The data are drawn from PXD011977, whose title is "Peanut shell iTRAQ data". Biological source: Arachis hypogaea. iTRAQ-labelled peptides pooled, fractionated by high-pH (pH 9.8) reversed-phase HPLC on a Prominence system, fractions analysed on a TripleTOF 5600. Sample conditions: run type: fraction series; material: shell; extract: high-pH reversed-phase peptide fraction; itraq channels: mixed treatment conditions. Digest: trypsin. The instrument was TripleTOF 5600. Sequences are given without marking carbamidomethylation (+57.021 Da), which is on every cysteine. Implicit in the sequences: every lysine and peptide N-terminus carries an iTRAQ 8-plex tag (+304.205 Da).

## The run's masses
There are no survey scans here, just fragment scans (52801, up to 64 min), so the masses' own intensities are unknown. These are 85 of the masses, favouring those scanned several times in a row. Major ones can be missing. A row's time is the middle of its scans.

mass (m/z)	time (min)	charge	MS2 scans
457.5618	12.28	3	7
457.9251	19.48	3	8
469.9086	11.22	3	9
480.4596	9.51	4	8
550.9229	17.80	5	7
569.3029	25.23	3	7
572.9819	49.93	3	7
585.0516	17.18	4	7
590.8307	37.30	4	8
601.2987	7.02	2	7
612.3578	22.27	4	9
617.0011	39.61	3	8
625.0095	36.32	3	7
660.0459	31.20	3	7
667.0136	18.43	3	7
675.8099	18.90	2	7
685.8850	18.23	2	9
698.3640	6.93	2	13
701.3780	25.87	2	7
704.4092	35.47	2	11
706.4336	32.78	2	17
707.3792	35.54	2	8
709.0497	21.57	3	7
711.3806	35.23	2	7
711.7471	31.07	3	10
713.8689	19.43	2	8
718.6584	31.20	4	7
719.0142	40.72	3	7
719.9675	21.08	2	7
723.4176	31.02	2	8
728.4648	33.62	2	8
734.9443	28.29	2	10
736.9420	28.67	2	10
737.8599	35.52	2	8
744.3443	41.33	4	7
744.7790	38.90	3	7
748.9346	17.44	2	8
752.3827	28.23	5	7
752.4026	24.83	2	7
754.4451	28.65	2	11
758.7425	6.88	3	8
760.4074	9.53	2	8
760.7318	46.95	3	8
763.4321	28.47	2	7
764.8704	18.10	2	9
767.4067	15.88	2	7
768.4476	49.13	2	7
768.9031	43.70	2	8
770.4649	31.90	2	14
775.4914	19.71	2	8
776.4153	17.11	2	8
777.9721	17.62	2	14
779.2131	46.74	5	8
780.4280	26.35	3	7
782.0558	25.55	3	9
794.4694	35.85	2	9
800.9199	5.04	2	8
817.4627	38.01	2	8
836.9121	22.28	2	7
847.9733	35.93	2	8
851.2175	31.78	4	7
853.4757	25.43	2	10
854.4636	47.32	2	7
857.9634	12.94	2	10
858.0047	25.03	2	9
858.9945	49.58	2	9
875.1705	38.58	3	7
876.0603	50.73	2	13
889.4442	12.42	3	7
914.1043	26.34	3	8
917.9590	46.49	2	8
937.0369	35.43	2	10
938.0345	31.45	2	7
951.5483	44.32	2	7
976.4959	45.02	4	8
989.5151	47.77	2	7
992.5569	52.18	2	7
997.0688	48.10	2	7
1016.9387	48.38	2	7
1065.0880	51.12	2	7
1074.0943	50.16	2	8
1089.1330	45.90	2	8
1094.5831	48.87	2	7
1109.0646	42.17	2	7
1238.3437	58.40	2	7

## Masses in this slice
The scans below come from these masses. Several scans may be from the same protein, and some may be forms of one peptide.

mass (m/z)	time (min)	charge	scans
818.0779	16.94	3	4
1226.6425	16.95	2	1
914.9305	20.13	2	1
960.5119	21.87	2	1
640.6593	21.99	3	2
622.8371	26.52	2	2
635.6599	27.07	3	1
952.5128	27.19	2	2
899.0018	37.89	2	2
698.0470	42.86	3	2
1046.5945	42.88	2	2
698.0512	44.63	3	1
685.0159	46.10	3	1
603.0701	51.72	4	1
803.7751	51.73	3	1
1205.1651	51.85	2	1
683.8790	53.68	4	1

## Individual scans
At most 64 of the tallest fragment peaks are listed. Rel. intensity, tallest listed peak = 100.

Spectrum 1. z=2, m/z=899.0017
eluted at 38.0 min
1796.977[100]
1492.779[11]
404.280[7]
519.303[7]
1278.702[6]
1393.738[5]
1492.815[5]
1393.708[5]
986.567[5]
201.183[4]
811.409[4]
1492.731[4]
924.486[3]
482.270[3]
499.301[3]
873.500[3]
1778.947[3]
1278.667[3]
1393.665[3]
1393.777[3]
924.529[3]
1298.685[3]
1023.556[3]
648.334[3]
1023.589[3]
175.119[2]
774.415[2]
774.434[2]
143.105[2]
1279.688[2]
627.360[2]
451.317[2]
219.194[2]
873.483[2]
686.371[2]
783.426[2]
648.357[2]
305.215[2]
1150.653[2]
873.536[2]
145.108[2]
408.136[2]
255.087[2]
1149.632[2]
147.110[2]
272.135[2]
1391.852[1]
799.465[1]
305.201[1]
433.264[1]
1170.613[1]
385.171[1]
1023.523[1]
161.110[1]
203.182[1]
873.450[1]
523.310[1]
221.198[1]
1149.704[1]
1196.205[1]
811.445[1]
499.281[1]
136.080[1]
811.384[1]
Match: VDEYIVFQPLNR
Match confidence: secure, 99%
Competing matches: n/a
Annotation:
- prec, 1796.977
- b1, 404.280
- b2, 519.303
- y11, 1393.708
- y8, 986.567
- b4, 811.409
- b5, 924.486
- y4-17, 482.270
- y4, 499.301
- y7, 873.500
- y10, 1278.667
- b8, 1298.685
- b6, 1023.556
- y1, 175.119
- y6, 774.434
- y5, 627.360
- b3, 648.357
- int. DEY, 408.136
- y9, 1149.632
- y2-17, 272.135
- b7, 1170.613

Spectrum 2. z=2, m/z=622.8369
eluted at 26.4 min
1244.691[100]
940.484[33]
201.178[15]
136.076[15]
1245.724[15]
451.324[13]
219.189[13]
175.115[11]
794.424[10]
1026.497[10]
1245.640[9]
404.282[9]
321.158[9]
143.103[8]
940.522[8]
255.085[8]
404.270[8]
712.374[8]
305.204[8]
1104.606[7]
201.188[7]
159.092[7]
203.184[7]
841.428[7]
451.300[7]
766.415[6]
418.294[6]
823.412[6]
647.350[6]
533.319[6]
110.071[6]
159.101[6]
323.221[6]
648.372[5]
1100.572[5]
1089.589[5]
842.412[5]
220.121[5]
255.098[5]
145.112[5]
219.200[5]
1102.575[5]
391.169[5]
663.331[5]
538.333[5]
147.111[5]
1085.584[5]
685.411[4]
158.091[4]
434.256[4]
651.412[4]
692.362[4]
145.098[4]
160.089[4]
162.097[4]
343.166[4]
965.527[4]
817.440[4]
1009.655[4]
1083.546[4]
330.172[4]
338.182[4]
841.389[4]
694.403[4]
Match: VENFLYR
Match confidence: probable, 90%
Competing matches: n/a
Annotation:
- prec, 1244.691
- imm. Y, 136.076
- b4, 794.424
- b1, 404.282
- y2-17, 321.158
- y5, 712.374
- y6, 841.428
- y6-18, 823.412
- b2, 533.319
- y1-17, 158.091
- y2, 338.182

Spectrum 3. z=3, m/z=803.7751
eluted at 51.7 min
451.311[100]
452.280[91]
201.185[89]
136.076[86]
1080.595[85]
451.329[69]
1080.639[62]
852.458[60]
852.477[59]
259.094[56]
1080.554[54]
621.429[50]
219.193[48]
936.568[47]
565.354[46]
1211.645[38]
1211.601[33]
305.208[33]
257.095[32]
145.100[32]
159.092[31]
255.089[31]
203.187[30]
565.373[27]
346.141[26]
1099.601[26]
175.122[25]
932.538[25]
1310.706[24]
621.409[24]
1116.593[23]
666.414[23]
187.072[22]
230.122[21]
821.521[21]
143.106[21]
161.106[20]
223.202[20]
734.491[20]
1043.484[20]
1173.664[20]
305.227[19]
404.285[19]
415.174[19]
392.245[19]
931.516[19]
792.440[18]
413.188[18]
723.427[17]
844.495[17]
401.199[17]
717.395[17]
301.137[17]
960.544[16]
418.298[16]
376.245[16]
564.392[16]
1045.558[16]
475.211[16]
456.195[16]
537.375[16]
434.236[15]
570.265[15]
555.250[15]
Match: FITGELDMVYTSPSIK
Match confidence: probable, 90%
Competing matches: FITGELDMVYNSLGLK via the M+1 peak (outside chance, 5%)
Annotation under the best match:
- y1, 451.311
- b1, 452.280
- imm. Y, 136.076
- b7, 1080.595
- b5, 852.477
- y6, 936.568
- b8, 1211.645
- b2, 565.373
- int. DMV, 346.141
- b9, 1310.706
- b3, 666.414
- b4, 723.427
- y2, 564.392
- a2, 537.375

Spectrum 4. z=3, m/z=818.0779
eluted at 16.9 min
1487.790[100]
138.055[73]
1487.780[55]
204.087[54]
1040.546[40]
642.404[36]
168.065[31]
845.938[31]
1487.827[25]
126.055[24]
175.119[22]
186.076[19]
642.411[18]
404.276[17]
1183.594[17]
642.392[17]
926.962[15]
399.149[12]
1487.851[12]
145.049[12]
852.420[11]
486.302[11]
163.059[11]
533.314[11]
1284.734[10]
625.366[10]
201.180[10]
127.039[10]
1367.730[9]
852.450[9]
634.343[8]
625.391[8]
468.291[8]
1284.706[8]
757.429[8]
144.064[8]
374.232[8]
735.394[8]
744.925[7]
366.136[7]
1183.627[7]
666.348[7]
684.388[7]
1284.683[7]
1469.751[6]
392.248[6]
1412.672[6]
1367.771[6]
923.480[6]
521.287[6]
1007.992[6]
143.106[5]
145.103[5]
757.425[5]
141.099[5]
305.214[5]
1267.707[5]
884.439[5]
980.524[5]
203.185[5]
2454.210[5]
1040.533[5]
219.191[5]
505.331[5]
Match: VEFGDATTTADPADDPTIRR
Match confidence: probable, 90%
Competing matches: n/a
Annotation:
- y9, 1040.546
- y5, 642.404
- y1, 175.119
- b1, 404.276
- b2, 533.314
- y5-17, 625.366
- b5, 852.450
- y6, 757.429
- b11, 1412.672
- b6, 923.480
- whole tag, 305.214
- a2, 505.331

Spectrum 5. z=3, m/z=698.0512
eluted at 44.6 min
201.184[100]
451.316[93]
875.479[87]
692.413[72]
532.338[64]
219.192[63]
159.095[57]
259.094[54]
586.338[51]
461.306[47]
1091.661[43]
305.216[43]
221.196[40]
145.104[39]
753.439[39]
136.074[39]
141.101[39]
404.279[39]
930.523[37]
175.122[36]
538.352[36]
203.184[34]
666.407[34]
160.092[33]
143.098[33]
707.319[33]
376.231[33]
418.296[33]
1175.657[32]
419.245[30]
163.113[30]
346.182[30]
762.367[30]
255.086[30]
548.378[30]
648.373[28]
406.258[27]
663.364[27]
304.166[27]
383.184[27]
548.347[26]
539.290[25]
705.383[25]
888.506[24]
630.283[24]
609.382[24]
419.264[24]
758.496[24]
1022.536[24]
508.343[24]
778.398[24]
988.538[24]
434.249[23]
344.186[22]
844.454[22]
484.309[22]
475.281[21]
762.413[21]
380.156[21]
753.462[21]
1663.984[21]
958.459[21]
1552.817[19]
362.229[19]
Match: DGDVALFFGLSGTGK
Match confidence: secure, 99%
Competing matches: n/a
Annotation:
- y1, 451.316
- b6, 875.479
- y11-18^2+, 692.413
- y5, 753.439
- y4, 666.407
- y3, 609.382
- b7, 1022.536
- y2, 508.343

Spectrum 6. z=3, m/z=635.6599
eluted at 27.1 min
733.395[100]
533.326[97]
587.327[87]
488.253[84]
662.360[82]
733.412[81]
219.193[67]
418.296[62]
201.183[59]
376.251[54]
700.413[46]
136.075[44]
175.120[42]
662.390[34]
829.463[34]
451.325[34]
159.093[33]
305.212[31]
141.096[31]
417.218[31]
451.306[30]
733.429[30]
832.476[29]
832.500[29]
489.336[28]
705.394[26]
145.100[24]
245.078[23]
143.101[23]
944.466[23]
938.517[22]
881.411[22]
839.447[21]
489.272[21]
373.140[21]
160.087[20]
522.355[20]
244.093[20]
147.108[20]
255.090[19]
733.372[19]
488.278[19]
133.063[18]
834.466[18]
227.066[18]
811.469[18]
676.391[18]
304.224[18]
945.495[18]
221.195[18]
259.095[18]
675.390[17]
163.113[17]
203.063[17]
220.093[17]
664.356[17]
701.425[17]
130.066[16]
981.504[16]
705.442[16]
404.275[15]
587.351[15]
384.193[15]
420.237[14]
Match: LDEAVQDEIVANQR via the M+1 peak
Match confidence: favoured, 70%
Competing matches: LDEAVQ[Deamidated]DEIVANQR (outside chance, 20%)
Annotation under the best match:
- b4, 733.395
- b2, 533.326
- y5, 587.327
- y4, 488.253
- b3, 662.360
- b1, 418.296
- y6, 700.413
- y1, 175.120
- y7, 829.463
- whole tag, 305.212
- y3, 417.218
- b5, 832.476
- y8, 944.466

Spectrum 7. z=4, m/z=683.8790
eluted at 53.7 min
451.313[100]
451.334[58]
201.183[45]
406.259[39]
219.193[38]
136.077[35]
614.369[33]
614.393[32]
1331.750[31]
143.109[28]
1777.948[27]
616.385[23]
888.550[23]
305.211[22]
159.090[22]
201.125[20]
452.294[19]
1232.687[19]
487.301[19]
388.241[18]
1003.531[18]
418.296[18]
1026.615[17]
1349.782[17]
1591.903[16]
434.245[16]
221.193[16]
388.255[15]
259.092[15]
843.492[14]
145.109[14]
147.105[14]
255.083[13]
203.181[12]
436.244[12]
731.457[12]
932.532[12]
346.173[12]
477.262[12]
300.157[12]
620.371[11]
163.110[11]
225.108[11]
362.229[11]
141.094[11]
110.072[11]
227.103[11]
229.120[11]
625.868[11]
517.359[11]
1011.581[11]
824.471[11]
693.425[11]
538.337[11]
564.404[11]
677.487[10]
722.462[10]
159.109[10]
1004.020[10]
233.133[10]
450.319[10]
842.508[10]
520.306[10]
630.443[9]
Match: TPLPEALHSVLEEGIDLYK
Match confidence: secure, 99%
Competing matches: n/a
Annotation:
- y1, 451.313
- b1, 406.259
- imm. Y, 136.077
- y2, 614.393
- b10-18, 1331.750
- b14, 1777.948
- b3, 616.385
- whole tag, 305.211
- b9-18, 1232.687
- b16^2+, 1003.531
- b7, 1026.615
- b10, 1349.782
- b12, 1591.903
- int. EGI, 300.157
- imm. H, 110.072
- b9^2+, 625.868
- b5-18, 824.471
- b5, 842.508

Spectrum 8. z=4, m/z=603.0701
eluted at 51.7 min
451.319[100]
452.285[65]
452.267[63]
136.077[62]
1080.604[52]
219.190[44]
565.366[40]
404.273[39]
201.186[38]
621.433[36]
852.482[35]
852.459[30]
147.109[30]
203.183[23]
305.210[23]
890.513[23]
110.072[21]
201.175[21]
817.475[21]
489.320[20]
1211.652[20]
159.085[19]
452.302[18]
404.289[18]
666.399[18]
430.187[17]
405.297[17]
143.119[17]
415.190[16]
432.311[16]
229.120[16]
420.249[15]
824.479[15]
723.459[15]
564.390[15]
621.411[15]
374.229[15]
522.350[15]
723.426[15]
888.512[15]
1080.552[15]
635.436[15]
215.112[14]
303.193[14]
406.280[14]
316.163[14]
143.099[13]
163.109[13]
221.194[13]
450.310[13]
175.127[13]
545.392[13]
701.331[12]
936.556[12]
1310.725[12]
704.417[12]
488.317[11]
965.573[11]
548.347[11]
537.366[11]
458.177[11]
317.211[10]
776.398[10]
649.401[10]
The same neutral mass as scan 3, at another charge and at about the same time. Recurring here: scan 3's b2, b4, b5, b7, b8, b9, y1 and y6.
Match: FITGELDMVYTSPSIK
Match confidence: secure, 99%
Competing matches: n/a
Annotation:
- y1, 451.319
- b1, 452.285
- imm. Y, 136.077
- b7, 1080.604
- b2, 565.366
- b5, 852.482
- b8, 1211.652
- b4, 723.426
- y6, 936.556
- b9, 1310.725
- b6, 965.573
- a2, 537.366
- y3-18^2+, 317.211

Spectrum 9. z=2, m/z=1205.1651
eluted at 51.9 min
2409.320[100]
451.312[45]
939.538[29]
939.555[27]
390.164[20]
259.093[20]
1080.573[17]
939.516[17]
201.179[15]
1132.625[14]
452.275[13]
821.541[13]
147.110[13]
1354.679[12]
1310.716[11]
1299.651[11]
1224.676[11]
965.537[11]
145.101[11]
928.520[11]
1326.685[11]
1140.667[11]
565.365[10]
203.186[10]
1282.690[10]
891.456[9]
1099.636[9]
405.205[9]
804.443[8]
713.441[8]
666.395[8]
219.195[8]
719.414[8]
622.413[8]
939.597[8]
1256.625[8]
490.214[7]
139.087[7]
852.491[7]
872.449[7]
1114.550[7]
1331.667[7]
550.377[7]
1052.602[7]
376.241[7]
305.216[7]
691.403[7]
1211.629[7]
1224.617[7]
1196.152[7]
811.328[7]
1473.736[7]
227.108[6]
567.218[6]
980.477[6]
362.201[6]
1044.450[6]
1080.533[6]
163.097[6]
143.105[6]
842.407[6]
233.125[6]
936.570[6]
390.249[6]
The same neutral mass as scan 3, in a different charge state and at about the same time. The peaks in common include that scan's b1, b2, b5, b7, b8, b9, y1 and y6.
Match: FITGELDMVYTSPSIK
Match confidence: secure, 98%
Competing matches: n/a
Annotation:
- prec, 2409.320
- y1, 451.312
- b7, 1080.573
- b1, 452.275
- b9, 1310.716
- b2, 565.365
- y7, 1099.636
- b5, 852.491
- y13^2+, 872.449
- b8, 1211.629
- prec-18^2+, 1196.152
- b10, 1473.736
- y6, 936.570

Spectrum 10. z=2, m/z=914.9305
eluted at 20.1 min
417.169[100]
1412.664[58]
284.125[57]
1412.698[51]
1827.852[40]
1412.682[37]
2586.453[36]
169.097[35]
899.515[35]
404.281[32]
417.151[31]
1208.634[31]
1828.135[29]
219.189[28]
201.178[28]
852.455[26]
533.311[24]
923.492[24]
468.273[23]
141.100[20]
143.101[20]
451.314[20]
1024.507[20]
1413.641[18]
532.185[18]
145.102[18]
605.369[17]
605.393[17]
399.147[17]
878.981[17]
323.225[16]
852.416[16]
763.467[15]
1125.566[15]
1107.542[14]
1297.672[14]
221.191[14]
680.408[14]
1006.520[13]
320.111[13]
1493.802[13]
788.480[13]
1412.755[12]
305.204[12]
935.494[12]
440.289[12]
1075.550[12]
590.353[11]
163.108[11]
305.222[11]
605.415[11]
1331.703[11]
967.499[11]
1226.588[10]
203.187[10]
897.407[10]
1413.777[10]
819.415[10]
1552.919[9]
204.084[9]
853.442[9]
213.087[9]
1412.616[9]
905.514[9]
Relative to scan 4, the neutral mass is about 623.37 Da lighter. Shared peaks include scan 4's b1, b5, b6 and b11.
Match: VEFGDATTTADPADD
Match confidence: secure, 99%
Competing matches: n/a
Annotation:
- y4, 417.169
- int. ADP, 284.125
- b11, 1412.682
- b1, 404.281
- b5, 852.455
- b6, 923.492
- b7, 1024.507
- y5, 532.185
- y4-18, 399.147
- b8, 1125.566
- b8-18, 1107.542
- b10, 1297.672
- b7-18, 1006.520
- y3, 320.111

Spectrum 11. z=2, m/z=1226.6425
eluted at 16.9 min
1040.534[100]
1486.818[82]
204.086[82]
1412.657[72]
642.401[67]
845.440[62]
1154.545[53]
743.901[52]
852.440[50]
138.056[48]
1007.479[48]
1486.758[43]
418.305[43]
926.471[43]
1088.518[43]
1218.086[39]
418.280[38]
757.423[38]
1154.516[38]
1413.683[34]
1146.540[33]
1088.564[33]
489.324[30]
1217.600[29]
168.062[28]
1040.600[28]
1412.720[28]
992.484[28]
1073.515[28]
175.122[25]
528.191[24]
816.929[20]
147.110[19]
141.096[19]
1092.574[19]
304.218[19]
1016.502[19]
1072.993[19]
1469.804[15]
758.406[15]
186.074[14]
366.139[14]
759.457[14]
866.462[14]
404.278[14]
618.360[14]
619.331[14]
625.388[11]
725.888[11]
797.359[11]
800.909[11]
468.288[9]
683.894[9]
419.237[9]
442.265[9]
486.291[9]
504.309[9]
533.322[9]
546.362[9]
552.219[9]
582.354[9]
Same neutral mass as scan 4, at another charge and at about the same time. The peaks in common include that scan's b1, b2, b5, b11, y1, y5, y6 and y9.
Match: VEFGDATTTADPADDPTIRR
Match confidence: probable, 90%
Competing matches: n/a
Annotation:
- y9, 1040.534
- b11, 1412.657
- y5, 642.401
- b5, 852.440
- y8-17, 926.471
- prec-17^2+, 1218.086
- y6, 757.423
- prec-18^2+, 1217.600
- y1, 175.122
- b1, 404.278
- y5-17, 625.388
- y15^2+, 800.909
- int. PTIR, 468.288
- b2, 533.322

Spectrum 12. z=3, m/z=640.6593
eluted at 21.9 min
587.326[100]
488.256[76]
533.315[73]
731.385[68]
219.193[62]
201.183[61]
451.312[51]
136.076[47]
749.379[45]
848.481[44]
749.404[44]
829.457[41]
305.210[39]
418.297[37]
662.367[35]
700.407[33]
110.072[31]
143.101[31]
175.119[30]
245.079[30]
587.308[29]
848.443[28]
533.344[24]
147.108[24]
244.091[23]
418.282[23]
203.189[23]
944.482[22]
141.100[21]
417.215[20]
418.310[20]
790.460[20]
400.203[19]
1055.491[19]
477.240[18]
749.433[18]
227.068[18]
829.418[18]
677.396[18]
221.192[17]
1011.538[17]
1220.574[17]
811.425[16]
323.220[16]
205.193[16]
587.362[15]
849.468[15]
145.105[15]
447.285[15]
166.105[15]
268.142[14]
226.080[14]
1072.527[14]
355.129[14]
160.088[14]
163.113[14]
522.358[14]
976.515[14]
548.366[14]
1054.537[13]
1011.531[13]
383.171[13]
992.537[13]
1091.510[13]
Match: LDESVQDEIVANQR
Match confidence: secure, 99%
Competing matches: n/a
Annotation:
- y5, 587.326
- y4, 488.256
- b2, 533.315
- b4-18, 731.385
- b5, 848.481
- b4, 749.404
- y7, 829.457
- whole tag, 305.210
- b1, 418.297
- b3, 662.367
- y6, 700.407
- y1, 175.119
- int. QD, 244.091
- y8, 944.482
- y3, 417.215
- y9-17, 1055.491
- b8, 1220.574
- y9, 1072.527
- b6, 976.515
- y9-18, 1054.537

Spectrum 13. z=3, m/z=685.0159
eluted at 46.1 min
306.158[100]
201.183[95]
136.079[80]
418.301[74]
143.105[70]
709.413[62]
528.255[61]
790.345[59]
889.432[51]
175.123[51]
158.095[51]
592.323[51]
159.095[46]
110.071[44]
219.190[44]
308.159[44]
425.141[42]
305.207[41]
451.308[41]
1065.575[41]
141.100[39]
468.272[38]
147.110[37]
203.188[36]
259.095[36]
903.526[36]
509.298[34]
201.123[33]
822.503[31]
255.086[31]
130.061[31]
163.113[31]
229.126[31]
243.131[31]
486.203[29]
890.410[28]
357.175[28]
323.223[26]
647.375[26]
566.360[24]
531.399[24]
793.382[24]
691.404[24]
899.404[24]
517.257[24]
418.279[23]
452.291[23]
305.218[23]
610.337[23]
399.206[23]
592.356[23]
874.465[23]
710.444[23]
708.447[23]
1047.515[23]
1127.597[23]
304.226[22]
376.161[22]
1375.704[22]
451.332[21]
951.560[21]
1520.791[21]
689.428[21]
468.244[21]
Match: FGTVLENVVFDEHSR
Match confidence: secure, 99%
Competing matches: n/a
Annotation:
- b4, 709.413
- y4, 528.255
- y6, 790.345
- y7, 889.432
- y1-17, 158.095
- imm. H, 110.071
- b7, 1065.575
- b2, 509.298
- b5, 822.503
- int. LEN, 357.175
- b4-18, 691.404
- y3, 399.206
- b6, 951.560

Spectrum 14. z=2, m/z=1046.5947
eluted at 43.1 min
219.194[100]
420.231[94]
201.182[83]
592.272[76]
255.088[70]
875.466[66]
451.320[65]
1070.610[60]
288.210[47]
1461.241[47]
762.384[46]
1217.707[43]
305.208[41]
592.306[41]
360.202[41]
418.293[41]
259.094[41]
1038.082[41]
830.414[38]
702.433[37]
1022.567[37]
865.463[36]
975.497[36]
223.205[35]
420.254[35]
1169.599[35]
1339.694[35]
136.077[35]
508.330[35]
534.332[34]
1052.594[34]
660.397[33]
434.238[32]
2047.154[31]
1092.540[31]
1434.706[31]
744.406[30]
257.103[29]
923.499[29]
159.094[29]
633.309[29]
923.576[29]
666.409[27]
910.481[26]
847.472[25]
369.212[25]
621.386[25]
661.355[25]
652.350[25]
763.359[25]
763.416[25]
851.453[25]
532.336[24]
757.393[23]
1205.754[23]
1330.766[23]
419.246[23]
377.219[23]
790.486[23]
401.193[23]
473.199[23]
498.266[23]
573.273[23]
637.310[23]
The same neutral mass as scan 5, at another charge, but 2 min earlier. Recurring here: scan 5's b6, y1, y2 and y4.
Match: DGDVALFFGLSGTGK
Match confidence: secure, 99%
Competing matches: n/a
Annotation:
- b1, 420.231
- b3, 592.272
- b6, 875.466
- y1, 451.320
- y8, 1070.610
- b5, 762.384
- y9, 1217.707
- whole tag, 305.208
- prec-17^2+, 1038.082
- b8, 1169.599
- b10, 1339.694
- y2, 508.330
- y8-18, 1052.594
- y4, 666.409
- a6, 847.472
- y10, 1330.766

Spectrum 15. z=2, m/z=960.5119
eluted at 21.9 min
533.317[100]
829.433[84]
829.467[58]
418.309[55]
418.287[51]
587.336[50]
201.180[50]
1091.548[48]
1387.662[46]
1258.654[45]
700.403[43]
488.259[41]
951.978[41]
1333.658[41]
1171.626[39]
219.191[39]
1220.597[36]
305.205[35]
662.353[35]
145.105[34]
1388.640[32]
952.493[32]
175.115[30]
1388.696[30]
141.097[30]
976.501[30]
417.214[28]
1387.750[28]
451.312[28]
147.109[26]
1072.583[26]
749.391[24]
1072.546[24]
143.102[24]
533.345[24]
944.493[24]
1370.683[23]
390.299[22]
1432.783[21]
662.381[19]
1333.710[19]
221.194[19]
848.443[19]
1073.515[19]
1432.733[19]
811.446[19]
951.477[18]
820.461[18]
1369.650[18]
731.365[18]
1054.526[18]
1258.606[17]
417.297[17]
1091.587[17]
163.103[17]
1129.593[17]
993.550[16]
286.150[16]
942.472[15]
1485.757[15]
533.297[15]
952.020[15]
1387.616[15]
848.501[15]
The same neutral mass as scan 12, in a different charge state and at about the same time. Recurring here: scan 12's b8, y3, y4, y5, y6, y7, y8 and y9.
Match: LDESVQDEIVANQR
Match confidence: secure, 99%
Competing matches: n/a
Annotation:
- b2, 533.317
- y7, 829.467
- y5, 587.336
- b7, 1091.548
- y12, 1387.662
- y11, 1258.654
- y6, 700.403
- y4, 488.259
- prec-17^2+, 951.978
- b9, 1333.658
- y10, 1171.626
- b8, 1220.597
- y3, 417.214
- b4, 749.391
- y9, 1072.546
- y8, 944.493
- a1, 390.299
- b10, 1432.733
- y7-18, 811.446
- y12-18, 1369.650
- y9-18, 1054.526
- y2-17, 286.150
- b11-18, 1485.757

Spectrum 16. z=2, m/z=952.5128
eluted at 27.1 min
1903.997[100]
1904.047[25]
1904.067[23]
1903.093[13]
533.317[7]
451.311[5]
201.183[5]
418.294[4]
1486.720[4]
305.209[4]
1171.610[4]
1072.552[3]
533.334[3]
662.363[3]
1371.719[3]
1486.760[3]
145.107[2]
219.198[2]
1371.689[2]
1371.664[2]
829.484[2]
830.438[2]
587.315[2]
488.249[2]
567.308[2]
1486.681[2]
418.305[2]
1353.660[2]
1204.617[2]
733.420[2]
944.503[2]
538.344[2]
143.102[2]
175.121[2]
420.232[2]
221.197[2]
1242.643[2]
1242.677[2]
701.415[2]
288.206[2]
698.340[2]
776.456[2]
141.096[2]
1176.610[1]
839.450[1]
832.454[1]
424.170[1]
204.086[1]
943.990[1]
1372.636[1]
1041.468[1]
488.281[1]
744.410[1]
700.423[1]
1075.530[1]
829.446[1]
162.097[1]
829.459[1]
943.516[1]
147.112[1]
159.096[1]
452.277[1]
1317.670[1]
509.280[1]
Match: LDEAVQDEIVANQR
Match confidence: secure, 99%
Competing matches: n/a
Annotation:
- prec, 1903.997
- b2, 533.317
- b1, 418.294
- y13, 1486.720
- y10, 1171.610
- y9, 1072.552
- b3, 662.363
- y12, 1371.689
- y5, 587.315
- y4, 488.249
- y12-18, 1353.660
- b8, 1204.617
- y1, 175.121
- y11, 1242.643
- a8, 1176.610
- prec-17^2+, 943.990
- y6, 700.423
- y7, 829.459
- prec-18^2+, 943.516
- b9, 1317.670

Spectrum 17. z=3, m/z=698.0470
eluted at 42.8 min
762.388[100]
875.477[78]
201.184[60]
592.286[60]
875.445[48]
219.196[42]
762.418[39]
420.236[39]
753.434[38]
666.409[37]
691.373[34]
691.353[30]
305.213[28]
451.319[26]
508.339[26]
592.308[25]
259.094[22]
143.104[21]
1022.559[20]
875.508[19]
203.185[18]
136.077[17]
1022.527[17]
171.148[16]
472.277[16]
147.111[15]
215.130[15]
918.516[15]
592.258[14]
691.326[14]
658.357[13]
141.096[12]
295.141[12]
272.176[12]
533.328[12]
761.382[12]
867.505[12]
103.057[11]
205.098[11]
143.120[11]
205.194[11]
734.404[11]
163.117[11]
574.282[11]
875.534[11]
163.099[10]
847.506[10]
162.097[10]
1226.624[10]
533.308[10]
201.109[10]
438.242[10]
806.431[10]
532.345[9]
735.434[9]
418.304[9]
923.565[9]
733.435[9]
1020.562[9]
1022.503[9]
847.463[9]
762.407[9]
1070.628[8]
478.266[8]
Same precursor as scan 5, but 2 min earlier. Shared peaks include that scan's b6, b7, y1, y2, y4 and y5.
Match: DGDVALFFGLSGTGK
Match confidence: secure, 99%
Competing matches: n/a
Annotation:
- b5, 762.388
- b6, 875.477
- b3, 592.286
- b1, 420.236
- y5, 753.434
- y4, 666.409
- b4, 691.353
- whole tag, 305.213
- y1, 451.319
- y2, 508.339
- b7, 1022.559
- b3-18, 574.282
- b9, 1226.624
- y5-18, 735.434
- y7, 923.565
- y8, 1070.628

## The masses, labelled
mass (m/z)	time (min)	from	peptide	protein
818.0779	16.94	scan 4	VEFGDATTTADPADDPTIRR	PFP-ALPHA
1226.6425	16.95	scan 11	VEFGDATTTADPADDPTIRR	PFP-ALPHA
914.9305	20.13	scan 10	VEFGDATTTADPADD	PFP-ALPHA
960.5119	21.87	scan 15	LDESVQDEIVANQR	a variant or close relative of UDP-glucose:glycoprotein glucosyltransferase (A0A445BA60)
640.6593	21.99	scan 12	LDESVQDEIVANQR	a variant or close relative of UDP-glucose:glycoprotein glucosyltransferase (A0A445BA60)
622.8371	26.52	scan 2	VENFLYR	UDP-glucose:glycoprotein glucosyltransferase (A0A445BA60)
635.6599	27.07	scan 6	LDEAVQDEIVANQR via the M+1 peak (uncertain)	UDP-glucose:glycoprotein glucosyltransferase (A0A445BA60)
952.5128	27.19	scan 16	LDEAVQDEIVANQR	UDP-glucose:glycoprotein glucosyltransferase (A0A445BA60)
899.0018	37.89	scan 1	VDEYIVFQPLNR	Clp R domain-containing protein (A0A444X8J1)
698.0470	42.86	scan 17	DGDVALFFGLSGTGK	phosphoenolpyruvate carboxykinase (ATP) (A0A444WVY4)
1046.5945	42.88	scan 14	DGDVALFFGLSGTGK	phosphoenolpyruvate carboxykinase (ATP) (A0A444WVY4)
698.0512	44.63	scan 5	DGDVALFFGLSGTGK	phosphoenolpyruvate carboxykinase (ATP) (A0A444WVY4)
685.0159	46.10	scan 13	FGTVLENVVFDEHSR	phosphoenolpyruvate carboxykinase (ATP) (A0A444WVY4)
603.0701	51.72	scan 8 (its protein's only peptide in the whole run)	FITGELDMVYTSPSIK	soluble epoxide hydrolase (A0A444YJP7) (rests on one peptide)
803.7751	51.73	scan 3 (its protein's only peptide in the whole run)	FITGELDMVYTSPSIK	soluble epoxide hydrolase (A0A444YJP7) (rests on one peptide)
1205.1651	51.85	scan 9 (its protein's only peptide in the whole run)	FITGELDMVYTSPSIK	soluble epoxide hydrolase (A0A444YJP7) (rests on one peptide)
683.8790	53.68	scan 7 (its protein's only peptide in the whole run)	TPLPEALHSVLEEGIDLYK	tRNA ligase phosphodiesterase domain-containing protein (A0A445AA80) (rests on one peptide)

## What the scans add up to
- Scans 2, 6, 12, 15 and 16: 3 peptides of UDP-glucose:glycoprotein glucosyltransferase (Ahy_A10g050686, A0A445BA60) or of its close relatives.
- Scans 4, 10 and 11: 2 peptides of Pyrophosphate--fructose 6-phosphate 1-phosphotransferase subunit alpha (PFP-ALPHA, A0A445B0R4). These scans cover residues 71-90 of its 680 residues.
- Scans 5, 13, 14 and 17: 2 peptides of phosphoenolpyruvate carboxykinase (ATP) (Ahy_Scaffold1g107451, A0A444WVY4). These scans cover residues 366-380 and 432-446 of its 676 residues.